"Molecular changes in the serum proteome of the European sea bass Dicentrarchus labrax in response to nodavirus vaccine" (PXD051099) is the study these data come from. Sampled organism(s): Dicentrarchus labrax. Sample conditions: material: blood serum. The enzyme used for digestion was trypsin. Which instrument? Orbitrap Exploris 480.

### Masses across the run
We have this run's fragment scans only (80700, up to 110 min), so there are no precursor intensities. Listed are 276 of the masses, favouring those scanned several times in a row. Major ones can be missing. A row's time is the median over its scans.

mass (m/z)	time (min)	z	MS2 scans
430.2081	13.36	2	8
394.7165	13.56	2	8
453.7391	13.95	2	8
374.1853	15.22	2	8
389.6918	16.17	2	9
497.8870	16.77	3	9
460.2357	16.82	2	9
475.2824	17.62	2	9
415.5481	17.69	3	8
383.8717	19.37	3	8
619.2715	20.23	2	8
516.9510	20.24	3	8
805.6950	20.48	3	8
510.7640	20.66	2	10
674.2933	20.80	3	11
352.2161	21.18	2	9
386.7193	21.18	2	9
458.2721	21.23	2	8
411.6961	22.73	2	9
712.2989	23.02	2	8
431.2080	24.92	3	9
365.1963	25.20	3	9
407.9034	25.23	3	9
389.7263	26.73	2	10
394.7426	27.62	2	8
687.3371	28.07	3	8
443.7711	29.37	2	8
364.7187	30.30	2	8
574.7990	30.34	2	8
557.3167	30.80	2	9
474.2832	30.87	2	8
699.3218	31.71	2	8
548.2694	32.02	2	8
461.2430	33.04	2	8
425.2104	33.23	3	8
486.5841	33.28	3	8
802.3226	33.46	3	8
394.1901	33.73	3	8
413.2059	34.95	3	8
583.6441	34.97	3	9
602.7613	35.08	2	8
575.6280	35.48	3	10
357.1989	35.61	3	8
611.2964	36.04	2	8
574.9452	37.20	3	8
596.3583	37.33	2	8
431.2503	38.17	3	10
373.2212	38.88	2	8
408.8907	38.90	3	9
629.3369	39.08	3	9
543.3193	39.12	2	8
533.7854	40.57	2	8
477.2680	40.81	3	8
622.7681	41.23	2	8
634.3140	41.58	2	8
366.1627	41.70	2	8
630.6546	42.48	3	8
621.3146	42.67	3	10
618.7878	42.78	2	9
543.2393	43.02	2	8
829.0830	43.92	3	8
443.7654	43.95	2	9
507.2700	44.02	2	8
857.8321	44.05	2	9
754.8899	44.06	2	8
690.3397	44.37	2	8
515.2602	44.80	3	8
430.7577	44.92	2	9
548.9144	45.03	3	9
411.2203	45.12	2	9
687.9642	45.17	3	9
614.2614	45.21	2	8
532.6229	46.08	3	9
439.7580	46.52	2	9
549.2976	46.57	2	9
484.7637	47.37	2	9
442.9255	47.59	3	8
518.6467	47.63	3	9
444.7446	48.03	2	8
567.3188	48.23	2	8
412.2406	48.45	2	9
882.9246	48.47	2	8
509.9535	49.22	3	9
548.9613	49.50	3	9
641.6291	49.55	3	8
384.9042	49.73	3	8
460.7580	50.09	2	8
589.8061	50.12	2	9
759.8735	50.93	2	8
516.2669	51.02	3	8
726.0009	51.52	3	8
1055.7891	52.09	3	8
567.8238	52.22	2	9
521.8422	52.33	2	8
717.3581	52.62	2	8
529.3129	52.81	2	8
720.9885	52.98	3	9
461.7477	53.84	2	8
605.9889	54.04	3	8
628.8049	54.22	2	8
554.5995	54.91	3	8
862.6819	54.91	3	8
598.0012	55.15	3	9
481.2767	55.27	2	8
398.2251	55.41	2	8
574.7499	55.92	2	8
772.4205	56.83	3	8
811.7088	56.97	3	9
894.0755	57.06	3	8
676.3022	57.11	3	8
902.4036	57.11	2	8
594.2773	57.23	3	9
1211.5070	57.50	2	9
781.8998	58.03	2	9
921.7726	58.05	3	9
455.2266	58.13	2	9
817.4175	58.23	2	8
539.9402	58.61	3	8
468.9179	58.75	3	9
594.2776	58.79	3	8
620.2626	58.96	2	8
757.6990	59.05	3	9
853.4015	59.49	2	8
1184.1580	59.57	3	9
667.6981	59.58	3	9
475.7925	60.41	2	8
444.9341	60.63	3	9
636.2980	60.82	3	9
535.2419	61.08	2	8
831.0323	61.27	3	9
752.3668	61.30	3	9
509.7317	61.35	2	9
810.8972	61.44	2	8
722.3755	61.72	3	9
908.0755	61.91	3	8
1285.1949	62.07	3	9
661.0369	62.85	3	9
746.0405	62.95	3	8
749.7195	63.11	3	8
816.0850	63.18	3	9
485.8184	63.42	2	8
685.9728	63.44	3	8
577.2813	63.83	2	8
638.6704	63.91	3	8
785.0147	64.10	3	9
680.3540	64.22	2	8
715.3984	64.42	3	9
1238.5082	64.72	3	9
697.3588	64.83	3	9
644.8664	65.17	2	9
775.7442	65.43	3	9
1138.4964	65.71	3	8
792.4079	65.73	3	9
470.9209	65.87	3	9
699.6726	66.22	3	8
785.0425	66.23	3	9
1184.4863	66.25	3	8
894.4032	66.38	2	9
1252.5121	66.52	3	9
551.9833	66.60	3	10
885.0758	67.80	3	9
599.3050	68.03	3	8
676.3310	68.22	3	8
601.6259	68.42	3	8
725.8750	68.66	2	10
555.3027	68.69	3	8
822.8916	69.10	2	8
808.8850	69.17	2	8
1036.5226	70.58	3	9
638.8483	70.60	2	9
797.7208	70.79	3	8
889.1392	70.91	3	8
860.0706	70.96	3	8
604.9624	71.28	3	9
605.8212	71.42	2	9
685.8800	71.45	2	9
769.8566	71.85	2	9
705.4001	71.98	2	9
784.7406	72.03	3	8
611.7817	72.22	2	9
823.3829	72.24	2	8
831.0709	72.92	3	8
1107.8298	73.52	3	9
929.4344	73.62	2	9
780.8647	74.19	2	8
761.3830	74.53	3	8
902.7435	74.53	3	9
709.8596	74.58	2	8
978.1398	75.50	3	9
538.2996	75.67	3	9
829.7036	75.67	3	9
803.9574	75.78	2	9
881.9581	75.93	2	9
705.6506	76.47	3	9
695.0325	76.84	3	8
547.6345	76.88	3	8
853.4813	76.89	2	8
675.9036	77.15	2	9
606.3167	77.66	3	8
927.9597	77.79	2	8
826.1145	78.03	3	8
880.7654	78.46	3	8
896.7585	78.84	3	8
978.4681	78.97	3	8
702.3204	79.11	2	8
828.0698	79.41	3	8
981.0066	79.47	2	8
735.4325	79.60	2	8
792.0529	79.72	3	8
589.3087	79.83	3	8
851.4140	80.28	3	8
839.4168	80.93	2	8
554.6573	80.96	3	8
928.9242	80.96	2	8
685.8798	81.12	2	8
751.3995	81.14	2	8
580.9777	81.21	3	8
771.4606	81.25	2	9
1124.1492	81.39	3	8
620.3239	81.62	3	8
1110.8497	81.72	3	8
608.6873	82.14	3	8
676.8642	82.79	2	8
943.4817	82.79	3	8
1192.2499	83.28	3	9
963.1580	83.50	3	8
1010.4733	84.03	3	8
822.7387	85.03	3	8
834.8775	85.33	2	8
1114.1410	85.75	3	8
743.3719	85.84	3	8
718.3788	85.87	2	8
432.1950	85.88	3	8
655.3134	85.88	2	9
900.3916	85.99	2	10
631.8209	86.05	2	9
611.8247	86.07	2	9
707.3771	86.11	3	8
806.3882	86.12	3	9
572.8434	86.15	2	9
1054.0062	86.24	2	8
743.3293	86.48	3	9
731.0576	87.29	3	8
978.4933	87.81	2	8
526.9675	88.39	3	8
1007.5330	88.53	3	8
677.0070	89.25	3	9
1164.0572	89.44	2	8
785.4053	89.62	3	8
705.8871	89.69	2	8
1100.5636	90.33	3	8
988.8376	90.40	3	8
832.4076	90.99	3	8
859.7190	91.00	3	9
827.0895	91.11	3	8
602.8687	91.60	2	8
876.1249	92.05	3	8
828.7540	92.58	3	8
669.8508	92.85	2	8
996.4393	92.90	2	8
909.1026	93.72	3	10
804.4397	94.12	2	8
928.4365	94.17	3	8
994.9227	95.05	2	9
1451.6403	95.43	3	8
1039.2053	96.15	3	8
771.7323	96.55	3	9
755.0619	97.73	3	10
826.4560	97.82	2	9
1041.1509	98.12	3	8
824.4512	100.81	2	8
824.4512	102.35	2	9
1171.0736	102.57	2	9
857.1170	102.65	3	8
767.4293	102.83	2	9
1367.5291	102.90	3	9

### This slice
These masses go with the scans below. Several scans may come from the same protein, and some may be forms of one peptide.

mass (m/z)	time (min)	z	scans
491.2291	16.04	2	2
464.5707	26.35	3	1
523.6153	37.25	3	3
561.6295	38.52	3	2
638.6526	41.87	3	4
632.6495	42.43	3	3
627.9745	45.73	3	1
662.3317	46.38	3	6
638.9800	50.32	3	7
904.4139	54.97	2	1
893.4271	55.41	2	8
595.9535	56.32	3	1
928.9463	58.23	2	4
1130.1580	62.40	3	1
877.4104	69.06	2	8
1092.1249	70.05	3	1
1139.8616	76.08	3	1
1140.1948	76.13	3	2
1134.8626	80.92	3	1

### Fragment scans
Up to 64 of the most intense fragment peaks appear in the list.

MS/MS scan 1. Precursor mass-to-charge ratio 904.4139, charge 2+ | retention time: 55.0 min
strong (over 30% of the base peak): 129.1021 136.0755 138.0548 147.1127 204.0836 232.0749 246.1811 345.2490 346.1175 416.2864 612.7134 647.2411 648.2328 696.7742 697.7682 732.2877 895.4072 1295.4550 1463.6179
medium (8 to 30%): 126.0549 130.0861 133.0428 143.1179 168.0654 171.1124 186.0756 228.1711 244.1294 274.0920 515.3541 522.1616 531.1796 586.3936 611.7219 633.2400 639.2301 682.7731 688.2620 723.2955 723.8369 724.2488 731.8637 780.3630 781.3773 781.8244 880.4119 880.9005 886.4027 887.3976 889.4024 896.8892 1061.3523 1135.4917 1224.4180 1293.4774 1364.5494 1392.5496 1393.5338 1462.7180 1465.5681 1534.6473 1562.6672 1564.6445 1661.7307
Best candidate: C[Carbamidomethyl]ANPGEASSYYAVAVVK with a sodium ion in place of a proton (+21.982 Da); the site is not settled, high, 90%
Protein: a variant or close relative of Serotransferrin (A0A8C4EEN9)
Explained peaks: 129.10 is y1-H2O | 130.09 is y1-NH3 | 133.04 is a1 | 136.08 is immonium Y | 147.11 is y1 | 228.17 is y2-H2O | 232.07 is b2 | 246.18 is y2 | 345.25 is y3 | 346.12 is b3 | 416.29 is y4 | 515.35 is y5 | 586.39 is y6 | 731.86 is y14++ | 895.41 is p-H2O++ | 1293.48 is b12 | 1364.55 is a13 | 1392.55 is b13 | 1462.72 is y14 | 1562.67 is b15 | 1661.73 is b16

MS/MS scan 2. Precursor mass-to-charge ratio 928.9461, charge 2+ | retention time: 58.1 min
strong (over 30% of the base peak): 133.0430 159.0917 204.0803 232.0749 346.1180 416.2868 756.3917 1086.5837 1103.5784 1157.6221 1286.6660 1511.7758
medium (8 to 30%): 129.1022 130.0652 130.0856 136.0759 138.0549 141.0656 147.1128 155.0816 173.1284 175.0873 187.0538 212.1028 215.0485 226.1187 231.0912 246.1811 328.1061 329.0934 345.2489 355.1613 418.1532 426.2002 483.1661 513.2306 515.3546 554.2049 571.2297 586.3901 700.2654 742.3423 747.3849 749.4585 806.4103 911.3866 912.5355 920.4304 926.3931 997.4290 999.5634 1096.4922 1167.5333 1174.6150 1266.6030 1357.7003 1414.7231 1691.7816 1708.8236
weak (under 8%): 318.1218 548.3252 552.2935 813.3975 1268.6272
Best candidate: C[Carbamidomethyl]ANPGAEASSYYAVAVVK, very high, 99%
Protein: a variant or close relative of Serotransferrin (A0A8C4EEN9)
Explained peaks: 129.10 is y1-H2O | 130.09 is y1-NH3 | 133.04 is a1 | 136.08 is immonium Y | 147.11 is y1 | 155.08 is internal PG | 204.08 is a2 | 212.10 is internal NP | 226.12 is internal PGA | 232.07 is b2 | 246.18 is y2 | 318.12 is a3 | 328.11 is b3-H2O | 329.09 is b3-NH3 | 345.25 is y3 | 346.12 is b3 | 355.16 is internal PGAE | 416.29 is y4 | 426.20 is internal PGAEA | 483.17 is b5-NH3 | 513.23 is internal PGAEAS | 515.35 is y5 | 554.20 is b6-NH3 | 571.23 is b6 | 586.39 is y6 | 700.27 is b7 | 747.38 is y15-H2O++ | 749.46 is y7 | 756.39 is y15++ | 920.43 is p-NH3++ | 1086.58 is y10 | 1157.62 is y11 | 1286.67 is y12 | 1357.70 is y13 | 1414.72 is y14 | 1511.78 is y15

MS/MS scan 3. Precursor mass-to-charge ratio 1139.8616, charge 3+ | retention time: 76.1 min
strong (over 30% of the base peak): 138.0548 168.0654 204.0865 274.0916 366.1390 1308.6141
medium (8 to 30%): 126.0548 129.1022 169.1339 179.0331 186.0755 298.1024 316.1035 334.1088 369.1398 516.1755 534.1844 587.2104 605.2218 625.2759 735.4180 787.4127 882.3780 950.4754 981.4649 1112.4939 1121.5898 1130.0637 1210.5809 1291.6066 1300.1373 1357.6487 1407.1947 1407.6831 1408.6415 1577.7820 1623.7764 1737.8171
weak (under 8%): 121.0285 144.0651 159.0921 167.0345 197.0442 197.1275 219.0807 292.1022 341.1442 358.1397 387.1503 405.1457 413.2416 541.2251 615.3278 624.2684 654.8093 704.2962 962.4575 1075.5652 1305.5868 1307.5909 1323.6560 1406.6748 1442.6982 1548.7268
Best candidate: EADAM[Oxidation]AVDGGQVYTAGKC[Carbamidomethyl]GLVPVMVEQYDEAK, high, 90%
Protein: a variant or close relative of Serotransferrin (A0A8C4EEN9)
Explained peaks: 129.10 is y1-H2O | 298.10 is b3-H2O | 334.11 is internal DAM[Oxidation] | 369.14 is b4-H2O | 387.15 is b4 | 405.15 is internal ADAM[Oxidation] | 516.18 is b5-H2O | 534.18 is b5 | 541.23 is b6-CH4SO | 587.21 is b6-H2O | 605.22 is b6 | 625.28 is y5 | 654.81 is y11++ | 704.30 is b7 | 882.38 is y7 | 981.46 is y8 | 1112.49 is y9 | 1291.61 is y11-NH3 | 1300.14 is y24++ | 1308.61 is y11 | 1357.65 is y25++ | 1407.19 is y26++ | 1407.68 is y12 | 1442.70 is y27++ | 1577.78 is y14 | 1737.82 is y15

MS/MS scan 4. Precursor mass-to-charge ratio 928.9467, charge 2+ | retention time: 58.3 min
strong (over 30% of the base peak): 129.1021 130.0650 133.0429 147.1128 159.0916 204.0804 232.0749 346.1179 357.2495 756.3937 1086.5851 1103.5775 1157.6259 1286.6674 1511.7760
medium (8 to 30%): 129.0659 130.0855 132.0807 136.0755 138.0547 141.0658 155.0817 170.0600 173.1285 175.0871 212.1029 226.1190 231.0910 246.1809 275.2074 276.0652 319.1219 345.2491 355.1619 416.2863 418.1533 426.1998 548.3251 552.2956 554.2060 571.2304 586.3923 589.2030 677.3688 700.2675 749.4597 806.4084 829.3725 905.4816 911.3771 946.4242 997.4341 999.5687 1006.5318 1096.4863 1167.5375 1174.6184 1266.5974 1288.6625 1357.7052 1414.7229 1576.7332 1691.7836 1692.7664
The same precursor as scan 2 and at about the same time. The peaks in common include scan 2's y7, y10, y11, y12, y13, y14, y15 and y15++.
Best candidate: C[Carbamidomethyl]ANPGAEASSYYAVAVVK, very high, 99%
Protein: a variant or close relative of Serotransferrin (A0A8C4EEN9)
Explained peaks: 129.07 is internal GA | 129.10 is y1-H2O | 130.09 is y1-NH3 | 133.04 is a1 | 136.08 is immonium Y | 147.11 is y1 | 155.08 is internal PG | 204.08 is a2 | 212.10 is internal NP | 226.12 is internal PGA | 232.07 is b2 | 246.18 is y2 | 345.25 is y3 | 346.12 is b3 | 355.16 is internal PGAE | 416.29 is y4 | 426.20 is internal PGAEA | 554.21 is b6-NH3 | 571.23 is b6 | 586.39 is y6 | 700.27 is b7 | 749.46 is y7 | 756.39 is y15++ | 1086.59 is y10 | 1157.63 is y11 | 1286.67 is y12 | 1357.71 is y13 | 1414.72 is y14 | 1511.78 is y15 | 1692.77 is b17-H2O

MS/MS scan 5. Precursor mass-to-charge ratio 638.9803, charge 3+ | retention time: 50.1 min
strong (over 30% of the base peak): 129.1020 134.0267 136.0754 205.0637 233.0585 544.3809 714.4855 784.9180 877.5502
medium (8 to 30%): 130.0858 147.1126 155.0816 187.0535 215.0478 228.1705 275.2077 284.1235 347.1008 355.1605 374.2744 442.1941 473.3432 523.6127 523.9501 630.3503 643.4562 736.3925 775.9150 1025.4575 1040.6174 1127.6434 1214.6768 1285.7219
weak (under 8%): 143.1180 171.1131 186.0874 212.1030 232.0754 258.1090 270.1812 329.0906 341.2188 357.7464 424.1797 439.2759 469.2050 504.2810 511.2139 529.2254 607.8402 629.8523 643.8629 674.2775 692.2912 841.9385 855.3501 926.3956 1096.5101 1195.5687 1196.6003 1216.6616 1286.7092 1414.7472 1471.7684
Best candidate: C[Carbamidomethyl]AN[Deamidated]PGEASSYYAVAVVKK, moderate, 70%
Protein: a variant or close relative of Serotransferrin (A0A8C4EEN9), if the peptide is right
Explained peaks: 129.10 is y1-H2O | 130.09 is y1-NH3 | 136.08 is immonium Y | 143.12 is internal AV-CO | 147.11 is y1 | 155.08 is internal PG | 171.11 is internal AV | 228.17 is internal VK | 232.08 is b2 | 258.11 is internal GEA | 270.18 is internal VAV | 275.21 is y2 | 284.12 is internal AN[Deamidated]P | 329.09 is b3-H2O | 341.22 is internal AVAV | 347.10 is b3 | 355.16 is internal PGEA | 357.75 is y7++ | 374.27 is y3 | 439.28 is y8++ | 442.19 is internal PGEAS | 473.34 is y4 | 523.61 is y15+++ | 523.95 is y15+++ 13C | 529.23 is internal PGEASS | 544.38 is y5 | 607.84 is y11++ | 643.46 is y6 | 714.49 is y7 | 736.39 is y14++ | 775.92 is y15-H2O++ | 784.92 is y15++ | 877.55 is y8 | 1040.62 is y9 | 1127.64 is y10 | 1214.68 is y11 | 1285.72 is y12 | 1414.75 is y13 | 1471.77 is y14

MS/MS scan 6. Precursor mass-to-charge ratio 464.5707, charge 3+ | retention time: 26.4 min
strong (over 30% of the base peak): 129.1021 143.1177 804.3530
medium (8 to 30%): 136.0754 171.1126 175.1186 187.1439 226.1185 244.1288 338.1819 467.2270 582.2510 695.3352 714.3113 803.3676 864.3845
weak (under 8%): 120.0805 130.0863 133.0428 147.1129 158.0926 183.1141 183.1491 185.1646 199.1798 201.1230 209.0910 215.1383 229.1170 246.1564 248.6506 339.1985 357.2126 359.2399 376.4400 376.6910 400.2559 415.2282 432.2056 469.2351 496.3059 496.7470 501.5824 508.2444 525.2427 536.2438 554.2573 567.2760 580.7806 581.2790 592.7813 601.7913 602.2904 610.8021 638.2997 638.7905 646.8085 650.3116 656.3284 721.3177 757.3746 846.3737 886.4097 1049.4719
Best candidate: ITKYETC[Carbamidomethyl]HLAR, high, 90%
Protein: a variant or close relative of Serotransferrin (A0A8C4EEN9)
Explained peaks: 133.04 is immonium C(cam) | 136.08 is immonium Y | 158.09 is y1-NH3 | 175.12 is y1 | 187.14 is a2 | 215.14 is b2 | 246.16 is y2 | 248.65 is y4++ | 359.24 is y3 | 496.31 is y4 | 508.24 is b8-H2O++ | 525.24 is y8++ | 580.78 is y9-NH3++ | 581.28 is y9-NH3++ 13C | 656.33 is y5 | 757.37 is y6 | 886.41 is y7 | 1049.47 is y8

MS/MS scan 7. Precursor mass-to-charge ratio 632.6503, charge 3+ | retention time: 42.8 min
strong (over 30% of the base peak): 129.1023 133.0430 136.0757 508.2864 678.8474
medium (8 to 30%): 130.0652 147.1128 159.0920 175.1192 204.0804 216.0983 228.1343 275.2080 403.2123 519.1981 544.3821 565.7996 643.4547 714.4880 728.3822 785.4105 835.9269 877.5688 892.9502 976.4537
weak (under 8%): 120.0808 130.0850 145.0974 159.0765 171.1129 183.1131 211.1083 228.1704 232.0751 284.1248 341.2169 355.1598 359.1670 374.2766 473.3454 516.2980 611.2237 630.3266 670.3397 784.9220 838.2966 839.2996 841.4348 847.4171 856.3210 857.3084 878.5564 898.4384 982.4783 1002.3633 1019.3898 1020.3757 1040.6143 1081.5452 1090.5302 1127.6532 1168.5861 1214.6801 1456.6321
Best candidate: C[Carbamidomethyl]ANPGE[Dehydrated]ASSYYAVAVVKK, low, 60%; or C[Carbamidomethyl]ANPGEAS[Dehydrated]SYYAVAVVKK, very low, 5%
Same sequence; the site is what is uncertain.
Protein: a variant or close relative of Serotransferrin (A0A8C4EEN9), if the peptide is right
Explained peaks (first sequence): 129.10 is y1-H2O | 130.09 is y1-NH3 | 133.04 is a1 | 136.08 is immonium Y | 147.11 is y1 | 204.08 is a2 | 232.08 is b2 | 275.21 is y2 | 341.22 is internal AVAV | 374.28 is y3 | 473.35 is y4 | 544.38 is y5 | 611.22 is b6 | 643.45 is y6 | 714.49 is y7 | 839.30 is b9-NH3 | 856.32 is b9 | 1002.36 is b10-NH3 | 1019.39 is b10 | 1040.61 is y9 | 1127.65 is y10 | 1214.68 is y11

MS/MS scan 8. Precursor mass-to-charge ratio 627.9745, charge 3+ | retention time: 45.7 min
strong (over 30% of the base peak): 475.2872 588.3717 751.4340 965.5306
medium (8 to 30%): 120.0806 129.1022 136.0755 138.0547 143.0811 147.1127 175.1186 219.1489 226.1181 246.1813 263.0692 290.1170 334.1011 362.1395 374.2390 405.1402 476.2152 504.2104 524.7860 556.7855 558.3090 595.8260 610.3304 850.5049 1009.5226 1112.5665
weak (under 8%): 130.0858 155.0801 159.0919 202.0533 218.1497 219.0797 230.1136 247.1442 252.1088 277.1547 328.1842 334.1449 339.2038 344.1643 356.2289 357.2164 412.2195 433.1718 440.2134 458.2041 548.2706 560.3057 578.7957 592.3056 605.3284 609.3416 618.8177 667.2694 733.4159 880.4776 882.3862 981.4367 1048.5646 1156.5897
Best candidate: KC[Carbamidomethyl]GLVPVM[Oxidation]VEQYDEAK, moderate, 80%
Protein: a variant or close relative of Serotransferrin (A0A8C4EEN9), if the peptide is right
Explained peaks: 129.10 is y1-H2O | 130.09 is y1-NH3 | 136.08 is immonium Y | 147.11 is y1 | 218.15 is y2 | 328.18 is b6++ | 556.79 is b10-NH3++ | 558.31 is b5 | 882.39 is y7

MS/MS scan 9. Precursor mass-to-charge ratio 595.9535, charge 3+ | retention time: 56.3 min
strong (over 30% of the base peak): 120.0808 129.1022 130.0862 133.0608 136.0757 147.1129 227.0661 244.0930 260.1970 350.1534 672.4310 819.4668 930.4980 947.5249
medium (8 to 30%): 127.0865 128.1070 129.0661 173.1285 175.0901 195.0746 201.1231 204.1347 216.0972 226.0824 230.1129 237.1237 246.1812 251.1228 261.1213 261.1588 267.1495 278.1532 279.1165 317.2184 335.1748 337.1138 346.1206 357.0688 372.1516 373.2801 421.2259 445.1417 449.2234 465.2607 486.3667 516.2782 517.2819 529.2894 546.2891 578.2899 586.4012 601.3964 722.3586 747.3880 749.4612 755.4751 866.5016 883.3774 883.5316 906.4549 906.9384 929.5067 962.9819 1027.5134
Against scan 1, the neutral mass is about 21.97 Da lighter. Shared peaks include that scan's b3, y1, y2 and y6.
Best candidate: C[Carbamidomethyl]ANPGEASSYYAVAVVK, high, 90%
Protein: a variant or close relative of Serotransferrin (A0A8C4EEN9)
Explained peaks: 129.10 is y1-H2O | 130.09 is y1-NH3 | 136.08 is immonium Y | 147.11 is y1 | 173.13 is y3++ | 246.18 is y2 | 346.12 is b3 | 586.40 is y6 | 749.46 is y7
Likely co-fragmented peptide: DQQM[Oxidation]ADLILK (2+), giving 244.09 is b2 | 260.20 is y2 | 372.15 is b3 | 373.28 is y3 | 486.37 is y4 | 601.40 is y5 | 672.43 is y6 | 819.47 is y7 | 947.52 is y8

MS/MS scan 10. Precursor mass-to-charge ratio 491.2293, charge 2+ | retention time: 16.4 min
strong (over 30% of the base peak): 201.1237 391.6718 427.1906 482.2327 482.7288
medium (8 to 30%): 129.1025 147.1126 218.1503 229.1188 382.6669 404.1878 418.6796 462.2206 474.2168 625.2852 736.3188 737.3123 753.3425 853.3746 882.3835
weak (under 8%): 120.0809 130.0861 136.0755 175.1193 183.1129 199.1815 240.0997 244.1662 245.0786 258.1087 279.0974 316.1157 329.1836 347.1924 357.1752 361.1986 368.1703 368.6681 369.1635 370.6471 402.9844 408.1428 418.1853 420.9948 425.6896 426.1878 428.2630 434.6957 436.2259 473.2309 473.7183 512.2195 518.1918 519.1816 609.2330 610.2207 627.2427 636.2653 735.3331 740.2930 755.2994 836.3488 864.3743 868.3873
Best candidate: VEQYDEAK, very high, 99%
Protein: a variant or close relative of Serotransferrin (A0A8C4EEN9)
Explained peaks: 129.10 is y1-H2O | 130.09 is y1-NH3 | 136.08 is immonium Y | 147.11 is y1 | 201.12 is a2 | 218.15 is y2 | 229.12 is b2 | 316.12 is internal DEA | 329.18 is a3 | 347.19 is y3 | 357.18 is b3 | 368.17 is y6-H2O++ | 408.14 is internal YDE | 462.22 is y4 | 625.29 is y5 | 735.33 is y6-H2O | 736.32 is y6-NH3 | 753.34 is y6 | 864.37 is y7-H2O | 882.38 is y7

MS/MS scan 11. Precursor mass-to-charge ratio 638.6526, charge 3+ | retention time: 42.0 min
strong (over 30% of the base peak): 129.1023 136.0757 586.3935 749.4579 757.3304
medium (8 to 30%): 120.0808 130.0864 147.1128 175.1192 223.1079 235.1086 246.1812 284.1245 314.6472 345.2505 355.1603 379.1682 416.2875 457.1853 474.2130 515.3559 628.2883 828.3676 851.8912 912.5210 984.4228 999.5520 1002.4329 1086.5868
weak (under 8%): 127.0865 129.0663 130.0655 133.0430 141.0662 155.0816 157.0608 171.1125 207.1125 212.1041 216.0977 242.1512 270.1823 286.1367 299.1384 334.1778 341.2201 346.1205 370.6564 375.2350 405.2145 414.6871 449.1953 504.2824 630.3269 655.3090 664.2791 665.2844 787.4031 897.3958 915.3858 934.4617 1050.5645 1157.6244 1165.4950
Against scan 9, the neutral mass is about 128.10 Da heavier. Recurring here: scan 9's y1, y2, y6 and y7. Moved by the same mass: scan 9's b3 to 474.21 (b4 here).
Best candidate: KC[Carbamidomethyl]ANPGEASSYYAVAVVK, very high, 99%
Protein: a variant or close relative of Serotransferrin (A0A8C4EEN9)
Explained peaks: 127.09 is internal PG-CO | 129.10 is y1-H2O | 130.09 is y1-NH3 | 133.04 is immonium C(cam) | 136.08 is immonium Y | 147.11 is y1 | 155.08 is internal PG | 171.11 is internal AV | 207.11 is internal YA-CO | 212.10 is internal NP | 235.11 is internal YA | 242.15 is internal AVA | 246.18 is y2 | 270.18 is internal VAV | 284.12 is internal PGE | 286.14 is b5++ | 314.65 is b6++ | 334.18 is internal YAV | 341.22 is internal AVAV | 345.25 is y3 | 346.12 is internal C[Carbamidomethyl]AN | 355.16 is internal PGEA | 370.66 is b7-NH3++ | 375.24 is y7++ | 379.17 is b7++ | 405.21 is internal YAVA | 414.69 is b8++ | 416.29 is y4 | 449.20 is b9-H2O++ | 457.19 is b4-NH3 | 474.21 is b4 | 515.36 is y5 | 586.39 is y6 | 628.29 is b6 | 749.46 is y7 | 757.33 is b7 | 828.37 is b8 | 897.40 is b9-H2O | 912.52 is y8 | 984.42 is b10-H2O | 999.55 is y9 | 1002.43 is b10 | 1086.59 is y10 | 1157.62 is y11 | 1165.50 is b11

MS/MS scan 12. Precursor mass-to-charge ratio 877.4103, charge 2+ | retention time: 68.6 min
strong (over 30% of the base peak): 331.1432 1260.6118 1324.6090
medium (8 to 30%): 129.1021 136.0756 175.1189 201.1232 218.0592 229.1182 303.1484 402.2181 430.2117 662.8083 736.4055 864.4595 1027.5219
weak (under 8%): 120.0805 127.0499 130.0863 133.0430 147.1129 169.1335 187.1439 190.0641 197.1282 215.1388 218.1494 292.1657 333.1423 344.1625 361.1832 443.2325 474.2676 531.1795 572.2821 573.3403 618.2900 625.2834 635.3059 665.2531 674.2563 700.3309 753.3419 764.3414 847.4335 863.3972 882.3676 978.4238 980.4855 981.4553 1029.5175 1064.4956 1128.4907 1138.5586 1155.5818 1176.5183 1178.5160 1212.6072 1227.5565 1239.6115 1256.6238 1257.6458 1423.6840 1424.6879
Relative to scan 10, the neutral mass is about 772.36 Da heavier. Shared peaks include that scan's y1, y2, y5 and y6.
Best candidate: C[Carbamidomethyl]GLVPVM[Oxidation]VEQYDEAK, very high, 99%
Protein: a variant or close relative of Serotransferrin (A0A8C4EEN9)
Explained peaks: 129.10 is y1-H2O | 130.09 is y1-NH3 | 133.04 is a1 | 136.08 is immonium Y | 147.11 is y1 | 169.13 is internal VP-CO | 190.06 is a2 | 197.13 is internal VP | 201.12 is y2-NH3 | 218.06 is b2 | 218.15 is y2 | 229.12 is internal VE | 303.15 is a3 | 331.14 is b3 | 344.16 is internal PVM[Oxidation] | 402.22 is a4 | 430.21 is b4 | 443.23 is internal VPVM[Oxidation] | 625.28 is y5 | 662.81 is y11++ | 700.33 is internal PVM[Oxidation]VEQ | 753.34 is y6 | 981.46 is y8 | 1064.50 is y9-CH4SO | 1128.49 is y9 | 1227.56 is y10 | 1260.61 is y11-CH4SO | 1324.61 is y11 | 1423.68 is y12 | 1424.69 is y12 13C

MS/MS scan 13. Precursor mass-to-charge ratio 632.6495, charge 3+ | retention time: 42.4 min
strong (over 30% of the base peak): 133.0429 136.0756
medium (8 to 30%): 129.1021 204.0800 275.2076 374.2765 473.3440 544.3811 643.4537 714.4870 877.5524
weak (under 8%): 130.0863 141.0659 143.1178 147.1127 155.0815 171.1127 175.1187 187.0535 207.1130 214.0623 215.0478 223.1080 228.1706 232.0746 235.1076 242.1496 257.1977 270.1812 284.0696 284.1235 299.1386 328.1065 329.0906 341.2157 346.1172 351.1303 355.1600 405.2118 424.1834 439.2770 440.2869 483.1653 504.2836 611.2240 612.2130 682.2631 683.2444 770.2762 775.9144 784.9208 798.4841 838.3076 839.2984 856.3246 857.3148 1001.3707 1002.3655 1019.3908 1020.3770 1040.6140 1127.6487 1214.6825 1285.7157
Compared with scan 1, this peptide measures about 88.11 Da heavier. The peaks in common include scan 1's b2, b3 and y1. Moved by the same mass, divided by the ion's charge: that scan's y14++ to 775.91 (y15++ here).
Best candidate: C[Carbamidomethyl]ANPGE[Dehydrated]ASSYYAVAVVKK, high, 85%
Protein: a variant or close relative of Serotransferrin (A0A8C4EEN9)
Explained peaks: 129.10 is y1-H2O | 130.09 is y1-NH3 | 133.04 is a1 | 136.08 is immonium Y | 143.12 is internal AV-CO | 147.11 is y1 | 155.08 is internal PG | 171.11 is internal AV | 204.08 is a2 | 207.11 is internal YA-CO | 214.06 is b2-H2O | 228.17 is internal VK | 232.07 is b2 | 235.11 is internal YA | 242.15 is internal AVA | 257.20 is y2-H2O | 270.18 is internal VAV | 275.21 is y2 | 328.11 is b3-H2O | 329.09 is b3-NH3 | 341.22 is internal AVAV | 346.12 is b3 | 374.28 is y3 | 405.21 is internal YAVA | 424.18 is internal PGE[Dehydrated]AS | 439.28 is y8++ | 473.34 is y4 | 483.17 is b5-NH3 | 544.38 is y5 | 611.22 is b6 | 643.45 is y6 | 682.26 is b7 | 714.49 is y7 | 775.91 is y15++ | 838.31 is b9-H2O | 839.30 is b9-NH3 | 856.32 is b9 | 877.55 is y8 | 1001.37 is b10-H2O | 1002.37 is b10-NH3 | 1019.39 is b10 | 1040.61 is y9 | 1127.65 is y10 | 1214.68 is y11 | 1285.72 is y12

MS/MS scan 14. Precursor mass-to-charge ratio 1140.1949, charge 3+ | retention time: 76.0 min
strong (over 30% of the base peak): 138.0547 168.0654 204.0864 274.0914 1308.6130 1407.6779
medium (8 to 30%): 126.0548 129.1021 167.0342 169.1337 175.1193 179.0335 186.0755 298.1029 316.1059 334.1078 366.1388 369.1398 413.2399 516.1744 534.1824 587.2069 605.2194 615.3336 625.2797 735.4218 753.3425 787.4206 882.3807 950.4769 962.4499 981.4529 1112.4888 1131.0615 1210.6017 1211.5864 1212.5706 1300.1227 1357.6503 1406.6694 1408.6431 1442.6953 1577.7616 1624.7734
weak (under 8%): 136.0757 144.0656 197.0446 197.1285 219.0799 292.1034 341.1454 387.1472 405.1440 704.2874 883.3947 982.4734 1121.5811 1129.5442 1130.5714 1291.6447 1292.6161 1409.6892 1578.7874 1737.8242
Best candidate: EADAM[Oxidation]AVDGGQVYTAGKC[Carbamidomethyl]GLVPVMVEQYDEAK with an M+1 precursor, high, 90%
Protein: a variant or close relative of Serotransferrin (A0A8C4EEN9)
Explained peaks: 129.10 is y1-H2O | 136.08 is immonium Y | 298.10 is b3-H2O | 334.11 is internal DAM[Oxidation] | 369.14 is b4-H2O | 387.15 is b4 | 405.14 is internal ADAM[Oxidation] | 516.17 is b5-H2O | 534.18 is b5 | 587.21 is b6-H2O | 605.22 is b6 | 625.28 is y5 | 704.29 is b7 | 753.34 is y6 | 882.38 is y7 | 981.45 is y8 | 1112.49 is y9 | 1129.54 is y20++ | 1300.12 is y24++ | 1308.61 is y11 | 1357.65 is y25++ | 1407.68 is y12 | 1442.70 is y27++ | 1577.76 is y14 | 1737.82 is y15

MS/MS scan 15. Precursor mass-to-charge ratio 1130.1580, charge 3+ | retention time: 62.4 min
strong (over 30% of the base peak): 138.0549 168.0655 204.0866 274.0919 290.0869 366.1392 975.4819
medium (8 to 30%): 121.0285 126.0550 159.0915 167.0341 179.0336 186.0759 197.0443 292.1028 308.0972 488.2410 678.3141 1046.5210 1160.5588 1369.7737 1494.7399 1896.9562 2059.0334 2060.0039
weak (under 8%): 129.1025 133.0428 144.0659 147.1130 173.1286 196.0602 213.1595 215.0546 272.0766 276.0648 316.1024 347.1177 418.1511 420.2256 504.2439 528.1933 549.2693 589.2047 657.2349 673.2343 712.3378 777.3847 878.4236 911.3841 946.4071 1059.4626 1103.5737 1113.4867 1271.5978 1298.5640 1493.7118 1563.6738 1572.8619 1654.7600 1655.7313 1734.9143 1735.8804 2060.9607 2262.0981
Best candidate: unidentified

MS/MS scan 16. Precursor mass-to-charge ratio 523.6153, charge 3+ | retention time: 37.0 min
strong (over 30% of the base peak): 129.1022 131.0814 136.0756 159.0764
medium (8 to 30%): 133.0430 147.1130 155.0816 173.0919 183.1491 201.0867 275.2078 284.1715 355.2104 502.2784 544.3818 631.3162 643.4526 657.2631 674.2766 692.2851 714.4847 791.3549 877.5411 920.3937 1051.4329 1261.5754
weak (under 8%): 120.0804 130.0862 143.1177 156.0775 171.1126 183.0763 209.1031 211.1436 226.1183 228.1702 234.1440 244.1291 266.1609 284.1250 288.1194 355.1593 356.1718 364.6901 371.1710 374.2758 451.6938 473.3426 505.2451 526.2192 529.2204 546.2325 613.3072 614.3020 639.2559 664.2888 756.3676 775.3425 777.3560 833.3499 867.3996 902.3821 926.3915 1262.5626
Against scan 13, the neutral mass is about 327.10 Da lighter. The peaks in common include that scan's y1, y2, y3, y4, y5, y6, y7 and y8. Shifted by that mass: that scan's b6 to 284.13 (b3 here), b7 to 355.16 (b4 here), b9 to 529.22 (b6 here), b10 to 692.29 (b7 here).
Best candidate: PGEASSYYAVAVVKK, very high, 99%
Protein: a variant or close relative of Serotransferrin (A0A8C4EEN9)
Explained peaks: 129.10 is y1-H2O | 130.09 is y1-NH3 | 136.08 is immonium Y | 147.11 is y1 | 155.08 is b2 | 275.21 is y2 | 284.13 is b3 | 288.12 is internal EAS | 355.16 is b4 | 374.28 is y3 | 473.34 is y4 | 529.22 is b6 | 544.38 is y5 | 643.45 is y6 | 664.29 is a7 | 674.28 is b7-H2O | 692.29 is b7 | 714.48 is y7 | 877.54 is y8 | 926.39 is b9

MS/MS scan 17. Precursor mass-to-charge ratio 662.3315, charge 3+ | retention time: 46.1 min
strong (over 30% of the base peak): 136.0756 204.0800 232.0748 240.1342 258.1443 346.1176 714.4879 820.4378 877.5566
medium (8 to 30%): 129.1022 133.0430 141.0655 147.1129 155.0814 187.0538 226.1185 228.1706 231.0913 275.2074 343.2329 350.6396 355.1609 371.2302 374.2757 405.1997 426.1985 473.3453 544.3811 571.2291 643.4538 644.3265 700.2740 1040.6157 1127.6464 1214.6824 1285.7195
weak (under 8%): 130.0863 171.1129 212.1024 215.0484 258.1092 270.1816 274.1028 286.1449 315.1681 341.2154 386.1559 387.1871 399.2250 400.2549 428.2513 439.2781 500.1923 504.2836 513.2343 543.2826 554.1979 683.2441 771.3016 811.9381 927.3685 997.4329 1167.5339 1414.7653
Relative to scan 4, the neutral mass is about 128.09 Da heavier. The peaks in common include scan 4's b2, b3, b6, b7 and y1. Moved by the same mass: scan 4's y2 to 374.28 (y3 here), y3 to 473.35 (y4 here), y4 to 544.38 (y5 here), y6 to 714.49 (y7 here), y7 to 877.56 (y8 here).
Best candidate: C[Carbamidomethyl]ANPGAEASSYYAVAVVKK, very high, 99%
Protein: a variant or close relative of Serotransferrin (A0A8C4EEN9)
Explained peaks: 129.10 is y1-H2O | 130.09 is y1-NH3 | 133.04 is a1 | 136.08 is immonium Y | 147.11 is y1 | 155.08 is internal PG | 171.11 is internal AV | 204.08 is a2 | 212.10 is internal NP | 226.12 is internal PGA | 228.17 is internal VK | 232.07 is b2 | 258.11 is internal GAE | 270.18 is internal VAV | 275.21 is y2 | 346.12 is b3 | 355.16 is internal PGAE | 374.28 is y3 | 426.20 is internal PGAEA | 439.28 is y8++ | 473.35 is y4 | 500.19 is b5 | 513.23 is internal PGAEAS | 544.38 is y5 | 554.20 is b6-NH3 | 571.23 is b6 | 643.45 is y6 | 683.24 is b7-NH3 | 700.27 is b7 | 714.49 is y7 | 771.30 is b8 | 820.44 is y16++ | 877.56 is y8 | 927.37 is b10-H2O | 1040.62 is y9 | 1127.65 is y10 | 1214.68 is y11 | 1285.72 is y12 | 1414.77 is y13

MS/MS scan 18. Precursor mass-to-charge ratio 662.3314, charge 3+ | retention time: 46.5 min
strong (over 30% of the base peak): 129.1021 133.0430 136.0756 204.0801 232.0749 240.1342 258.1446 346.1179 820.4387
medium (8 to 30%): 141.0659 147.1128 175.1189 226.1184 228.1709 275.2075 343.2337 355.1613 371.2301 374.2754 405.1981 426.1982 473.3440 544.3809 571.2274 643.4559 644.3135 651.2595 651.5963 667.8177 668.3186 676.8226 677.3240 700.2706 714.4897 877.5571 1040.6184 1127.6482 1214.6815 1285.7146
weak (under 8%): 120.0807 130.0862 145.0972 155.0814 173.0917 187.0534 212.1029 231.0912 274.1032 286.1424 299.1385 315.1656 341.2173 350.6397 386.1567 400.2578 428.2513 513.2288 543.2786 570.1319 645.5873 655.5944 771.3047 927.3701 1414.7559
The same precursor as scan 17 and at about the same time. Shared peaks include that scan's y7, y8, y9, y10, y11, y12, y13 and y16++.
Best candidate: C[Carbamidomethyl]ANPGAEASSYYAVAVVKK, very high, 99%
Protein: a variant or close relative of Serotransferrin (A0A8C4EEN9)
Explained peaks: 129.10 is y1-H2O | 130.09 is y1-NH3 | 133.04 is a1 | 136.08 is immonium Y | 147.11 is y1 | 155.08 is internal PG | 204.08 is a2 | 212.10 is internal NP | 226.12 is internal PGA | 228.17 is internal VK | 232.07 is b2 | 275.21 is y2 | 341.22 is internal AVAV | 346.12 is b3 | 355.16 is internal PGAE | 374.28 is y3 | 426.20 is internal PGAEA | 473.34 is y4 | 513.23 is internal PGAEAS | 544.38 is y5 | 571.23 is b6 | 643.46 is y6 | 700.27 is b7 | 714.49 is y7 | 771.30 is b8 | 820.44 is y16++ | 877.56 is y8 | 927.37 is b10-H2O | 1040.62 is y9 | 1127.65 is y10 | 1214.68 is y11 | 1285.71 is y12 | 1414.76 is y13

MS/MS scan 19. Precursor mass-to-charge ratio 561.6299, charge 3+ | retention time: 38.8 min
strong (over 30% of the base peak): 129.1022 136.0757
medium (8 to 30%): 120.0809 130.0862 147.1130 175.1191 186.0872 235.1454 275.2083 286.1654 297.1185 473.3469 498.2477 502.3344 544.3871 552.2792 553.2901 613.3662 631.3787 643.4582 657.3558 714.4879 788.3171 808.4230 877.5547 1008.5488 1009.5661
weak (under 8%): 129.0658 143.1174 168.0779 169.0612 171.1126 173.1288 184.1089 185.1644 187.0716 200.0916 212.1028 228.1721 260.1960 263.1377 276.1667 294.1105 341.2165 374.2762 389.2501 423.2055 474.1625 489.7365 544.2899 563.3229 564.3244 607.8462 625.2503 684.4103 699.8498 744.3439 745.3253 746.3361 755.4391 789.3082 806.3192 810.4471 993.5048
Compared with scan 16, this peptide measures about 114.04 Da heavier. Shared peaks include scan 16's y1, y2, y3, y4, y5, y6, y7 and y8. Moved by the same mass: scan 16's b7 to 806.32 (b8 here).
Best candidate: NPGEASSYYAVAVVKK, very high, 99%
Protein: a variant or close relative of Serotransferrin (A0A8C4EEN9)
Explained peaks: 129.10 is y1-H2O | 130.09 is y1-NH3 | 136.08 is immonium Y | 143.12 is internal AV-CO | 147.11 is y1 | 169.06 is internal GE-H2O | 171.11 is internal AV | 184.11 is a2 | 187.07 is internal GE | 212.10 is b2 | 228.17 is internal VK | 275.21 is y2 | 341.22 is internal AVAV | 374.28 is y3 | 473.35 is y4 | 544.39 is y5 | 564.32 is y10++ | 607.85 is y11++ | 625.25 is b7-H2O | 643.46 is y6 | 714.49 is y7 | 788.32 is b8-H2O | 789.31 is b8-NH3 | 806.32 is b8 | 877.55 is y8

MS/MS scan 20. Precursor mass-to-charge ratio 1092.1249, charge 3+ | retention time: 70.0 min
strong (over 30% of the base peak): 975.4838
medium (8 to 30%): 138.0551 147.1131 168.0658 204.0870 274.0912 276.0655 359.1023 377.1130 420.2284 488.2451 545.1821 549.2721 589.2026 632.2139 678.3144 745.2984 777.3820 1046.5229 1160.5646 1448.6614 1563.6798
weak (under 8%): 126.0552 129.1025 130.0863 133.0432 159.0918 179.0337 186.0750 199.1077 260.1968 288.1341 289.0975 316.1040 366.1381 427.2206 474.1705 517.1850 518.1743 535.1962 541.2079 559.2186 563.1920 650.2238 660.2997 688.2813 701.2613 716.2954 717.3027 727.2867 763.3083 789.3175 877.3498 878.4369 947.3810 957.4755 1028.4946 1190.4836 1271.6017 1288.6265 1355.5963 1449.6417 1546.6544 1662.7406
Best candidate: C[Carbamidomethyl]DTWSINSM[Oxidation]GADGTTVDC[Carbamidomethyl]RN[Deamidated]APAVEEC[Carbamidomethyl]LK, high, 85%
Protein: a variant or close relative of Serotransferrin (A0A8C4EEN9)
Explained peaks: 129.10 is y1-H2O | 130.09 is y1-NH3 | 133.04 is a1 | 147.11 is y1 | 159.09 is immonium W | 260.20 is y2 | 276.07 is b2 | 359.10 is b3-H2O | 377.11 is b3 | 420.23 is y3 | 535.20 is a4 | 545.18 is b4-H2O | 549.27 is y4 | 563.19 is b4 | 632.21 is b5-H2O | 650.22 is b5 | 660.30 is y5-H2O | 678.31 is y5 | 745.30 is b6-H2O | 763.31 is b6 | 777.38 is y6 | 877.35 is b7 | 1449.64 is y26++

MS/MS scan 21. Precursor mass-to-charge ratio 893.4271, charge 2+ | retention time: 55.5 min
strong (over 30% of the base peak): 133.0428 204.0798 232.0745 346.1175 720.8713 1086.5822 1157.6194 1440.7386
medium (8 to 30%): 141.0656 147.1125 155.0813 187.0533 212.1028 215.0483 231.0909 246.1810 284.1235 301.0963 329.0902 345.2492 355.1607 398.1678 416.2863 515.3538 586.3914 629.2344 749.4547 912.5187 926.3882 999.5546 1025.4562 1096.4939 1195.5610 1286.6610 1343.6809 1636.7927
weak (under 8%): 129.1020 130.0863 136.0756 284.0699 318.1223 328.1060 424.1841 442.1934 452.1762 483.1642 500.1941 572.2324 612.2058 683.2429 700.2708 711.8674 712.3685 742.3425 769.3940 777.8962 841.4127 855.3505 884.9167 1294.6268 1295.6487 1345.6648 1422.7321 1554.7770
The same neutral mass as scan 9, in a different charge state. Recurring here: scan 9's b3, y1, y2, y6 and y7.
Best candidate: C[Carbamidomethyl]ANPGEASSYYAVAVVK, very high, 99%
Protein: a variant or close relative of Serotransferrin (A0A8C4EEN9)
Explained peaks: 129.10 is y1-H2O | 130.09 is y1-NH3 | 133.04 is a1 | 136.08 is immonium Y | 147.11 is y1 | 155.08 is internal PG | 204.08 is a2 | 212.10 is internal NP | 232.07 is b2 | 246.18 is y2 | 284.12 is internal PGE | 318.12 is a3 | 328.11 is b3-H2O | 329.09 is b3-NH3 | 345.25 is y3 | 346.12 is b3 | 355.16 is internal PGEA | 398.17 is internal YYA | 416.29 is y4 | 442.19 is internal PGEAS | 483.16 is b5-NH3 | 500.19 is b5 | 515.35 is y5 | 586.39 is y6 | 612.21 is b6-NH3 | 629.23 is b6 | 683.24 is b7-NH3 | 700.27 is b7 | 711.87 is y14-H2O++ | 712.37 is y14-H2O++ 13C | 720.87 is y14++ | 749.45 is y7 | 777.90 is y15++ | 884.92 is p-NH3++ | 912.52 is y8 | 999.55 is y9 | 1086.58 is y10 | 1157.62 is y11 | 1286.66 is y12 | 1343.68 is y13 | 1422.73 is y14-H2O | 1440.74 is y14 | 1554.78 is y15

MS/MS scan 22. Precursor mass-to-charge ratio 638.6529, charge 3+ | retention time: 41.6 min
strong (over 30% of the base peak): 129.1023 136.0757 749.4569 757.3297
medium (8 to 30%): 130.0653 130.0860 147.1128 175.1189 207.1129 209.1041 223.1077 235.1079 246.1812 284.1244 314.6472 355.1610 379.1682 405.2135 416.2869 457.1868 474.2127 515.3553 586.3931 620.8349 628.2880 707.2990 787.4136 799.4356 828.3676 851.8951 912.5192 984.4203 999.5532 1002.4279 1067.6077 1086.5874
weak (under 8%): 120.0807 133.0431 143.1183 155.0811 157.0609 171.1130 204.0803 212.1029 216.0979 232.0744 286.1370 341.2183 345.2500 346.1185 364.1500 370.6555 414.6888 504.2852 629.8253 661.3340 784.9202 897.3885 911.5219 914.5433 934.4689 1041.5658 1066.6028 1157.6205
The same precursor as scan 11 and at about the same time. Shared peaks include scan 11's y4, y5, y6, y7, y8, y9, y10 and y11.
Best candidate: KC[Carbamidomethyl]ANPGEASSYYAVAVVK, very high, 99%
Protein: a variant or close relative of Serotransferrin (A0A8C4EEN9)
Explained peaks: 129.10 is y1-H2O | 130.09 is y1-NH3 | 133.04 is immonium C(cam) | 136.08 is immonium Y | 143.12 is internal AV-CO | 147.11 is y1 | 155.08 is internal PG | 171.11 is internal AV | 204.08 is internal C[Carbamidomethyl]A-CO | 207.11 is internal YA-CO | 212.10 is internal NP | 232.07 is internal C[Carbamidomethyl]A | 235.11 is internal YA | 246.18 is y2 | 284.12 is internal PGE | 286.14 is b5++ | 314.65 is b6++ | 341.22 is internal AVAV | 345.25 is y3 | 346.12 is internal C[Carbamidomethyl]AN | 355.16 is internal PGEA | 370.66 is b7-NH3++ | 379.17 is b7++ | 405.21 is internal YAVA | 414.69 is b8++ | 416.29 is y4 | 457.19 is b4-NH3 | 474.21 is b4 | 515.36 is y5 | 586.39 is y6 | 628.29 is b6 | 749.46 is y7 | 757.33 is b7 | 828.37 is b8 | 897.39 is b9-H2O | 912.52 is y8 | 984.42 is b10-H2O | 999.55 is y9 | 1002.43 is b10 | 1086.59 is y10 | 1157.62 is y11

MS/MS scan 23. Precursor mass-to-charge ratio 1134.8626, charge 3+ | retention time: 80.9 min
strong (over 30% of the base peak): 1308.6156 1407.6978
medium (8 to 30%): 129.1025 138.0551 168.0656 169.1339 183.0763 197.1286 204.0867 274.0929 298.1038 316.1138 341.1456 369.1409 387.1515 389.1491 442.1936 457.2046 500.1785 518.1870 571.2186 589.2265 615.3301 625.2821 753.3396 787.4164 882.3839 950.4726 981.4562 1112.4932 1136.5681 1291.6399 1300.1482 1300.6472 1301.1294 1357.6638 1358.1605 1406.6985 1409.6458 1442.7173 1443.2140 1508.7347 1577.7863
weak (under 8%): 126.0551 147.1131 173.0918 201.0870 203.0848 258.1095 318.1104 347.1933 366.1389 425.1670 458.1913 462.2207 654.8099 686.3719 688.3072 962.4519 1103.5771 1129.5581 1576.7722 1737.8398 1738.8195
Best candidate: EADAMAVDGGQVYTAGKC[Carbamidomethyl]GLVPVMVEQYDEAK with an M+1 precursor, very high, 99%
Protein: a variant or close relative of Serotransferrin (A0A8C4EEN9)
Explained peaks: 129.10 is y1-H2O | 147.11 is y1 | 169.13 is internal VP-CO | 173.09 is a2 | 183.08 is b2-H2O | 197.13 is internal VP | 201.09 is b2 | 203.08 is internal AM | 258.11 is internal EQ | 298.10 is b3-H2O | 316.11 is b3 | 318.11 is internal DAM | 347.19 is y3 | 369.14 is b4-H2O | 387.15 is b4 | 389.15 is internal ADAM | 462.22 is y4 | 500.18 is b5-H2O | 518.19 is b5 | 571.22 is b6-H2O | 589.23 is b6 | 625.28 is y5 | 654.81 is y11++ | 688.31 is b7 | 753.34 is y6 | 882.38 is y7 | 981.46 is y8 | 1112.49 is y9 | 1129.56 is y20++ | 1300.15 is y24++ | 1300.65 is y24++ 13C | 1308.62 is y11 | 1357.66 is y25++ | 1358.16 is y25++ 13C | 1407.70 is y12 | 1442.72 is y27++ | 1443.21 is y27++ 13C | 1577.79 is y14 | 1737.84 is y15

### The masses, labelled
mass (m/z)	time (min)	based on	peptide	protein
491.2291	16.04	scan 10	VEQYDEAK	a variant or close relative of Serotransferrin (A0A8C4EEN9)
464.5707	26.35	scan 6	ITKYETC[Carbamidomethyl]HLAR	a variant or close relative of Serotransferrin (A0A8C4EEN9)
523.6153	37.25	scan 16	PGEASSYYAVAVVKK	a variant or close relative of Serotransferrin (A0A8C4EEN9)
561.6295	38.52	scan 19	NPGEASSYYAVAVVKK	a variant or close relative of Serotransferrin (A0A8C4EEN9)
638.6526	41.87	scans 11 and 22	KC[Carbamidomethyl]ANPGEASSYYAVAVVK	a variant or close relative of Serotransferrin (A0A8C4EEN9)
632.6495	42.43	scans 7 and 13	C[Carbamidomethyl]ANPGE[Dehydrated]ASSYYAVAVVKK	a variant or close relative of Serotransferrin (A0A8C4EEN9)
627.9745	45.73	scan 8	KC[Carbamidomethyl]GLVPVM[Oxidation]VEQYDEAK (uncertain)	a variant or close relative of Serotransferrin (A0A8C4EEN9), if the peptide is right
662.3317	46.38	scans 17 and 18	C[Carbamidomethyl]ANPGAEASSYYAVAVVKK	a variant or close relative of Serotransferrin (A0A8C4EEN9)
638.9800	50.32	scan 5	C[Carbamidomethyl]AN[Deamidated]PGEASSYYAVAVVKK (uncertain)	a variant or close relative of Serotransferrin (A0A8C4EEN9), if the peptide is right
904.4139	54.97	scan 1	C[Carbamidomethyl]ANPGEASSYYAVAVVK and a sodium ion in place of a proton (+21.982 Da), position not fixed by the fragments	a variant or close relative of Serotransferrin (A0A8C4EEN9)
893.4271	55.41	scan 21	C[Carbamidomethyl]ANPGEASSYYAVAVVK	a variant or close relative of Serotransferrin (A0A8C4EEN9)
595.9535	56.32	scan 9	C[Carbamidomethyl]ANPGEASSYYAVAVVK	a variant or close relative of Serotransferrin (A0A8C4EEN9)
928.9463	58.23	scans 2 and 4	C[Carbamidomethyl]ANPGAEASSYYAVAVVK	a variant or close relative of Serotransferrin (A0A8C4EEN9)
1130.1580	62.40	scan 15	unknown	-
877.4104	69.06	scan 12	C[Carbamidomethyl]GLVPVM[Oxidation]VEQYDEAK	a variant or close relative of Serotransferrin (A0A8C4EEN9)
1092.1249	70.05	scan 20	C[Carbamidomethyl]DTWSINSM[Oxidation]GADGTTVDC[Carbamidomethyl]RN[Deamidated]APAVEEC[Carbamidomethyl]LK	a variant or close relative of Serotransferrin (A0A8C4EEN9)
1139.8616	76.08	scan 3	EADAM[Oxidation]AVDGGQVYTAGKC[Carbamidomethyl]GLVPVMVEQYDEAK	a variant or close relative of Serotransferrin (A0A8C4EEN9)
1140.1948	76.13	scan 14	EADAM[Oxidation]AVDGGQVYTAGKC[Carbamidomethyl]GLVPVMVEQYDEAK with an M+1 precursor	a variant or close relative of Serotransferrin (A0A8C4EEN9)
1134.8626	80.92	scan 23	EADAMAVDGGQVYTAGKC[Carbamidomethyl]GLVPVMVEQYDEAK with an M+1 precursor	a variant or close relative of Serotransferrin (A0A8C4EEN9)

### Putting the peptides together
- Scans 1, 2, 3, 4, 6, 9, 10, 11, 12, 13, 14, 16, 17, 18, 19, 20, 21, 22 and 23: 12 peptides of Serotransferrin (A0A8C4EEN9) or of its close relatives. Scans 5, 7 and 8 may belong here too.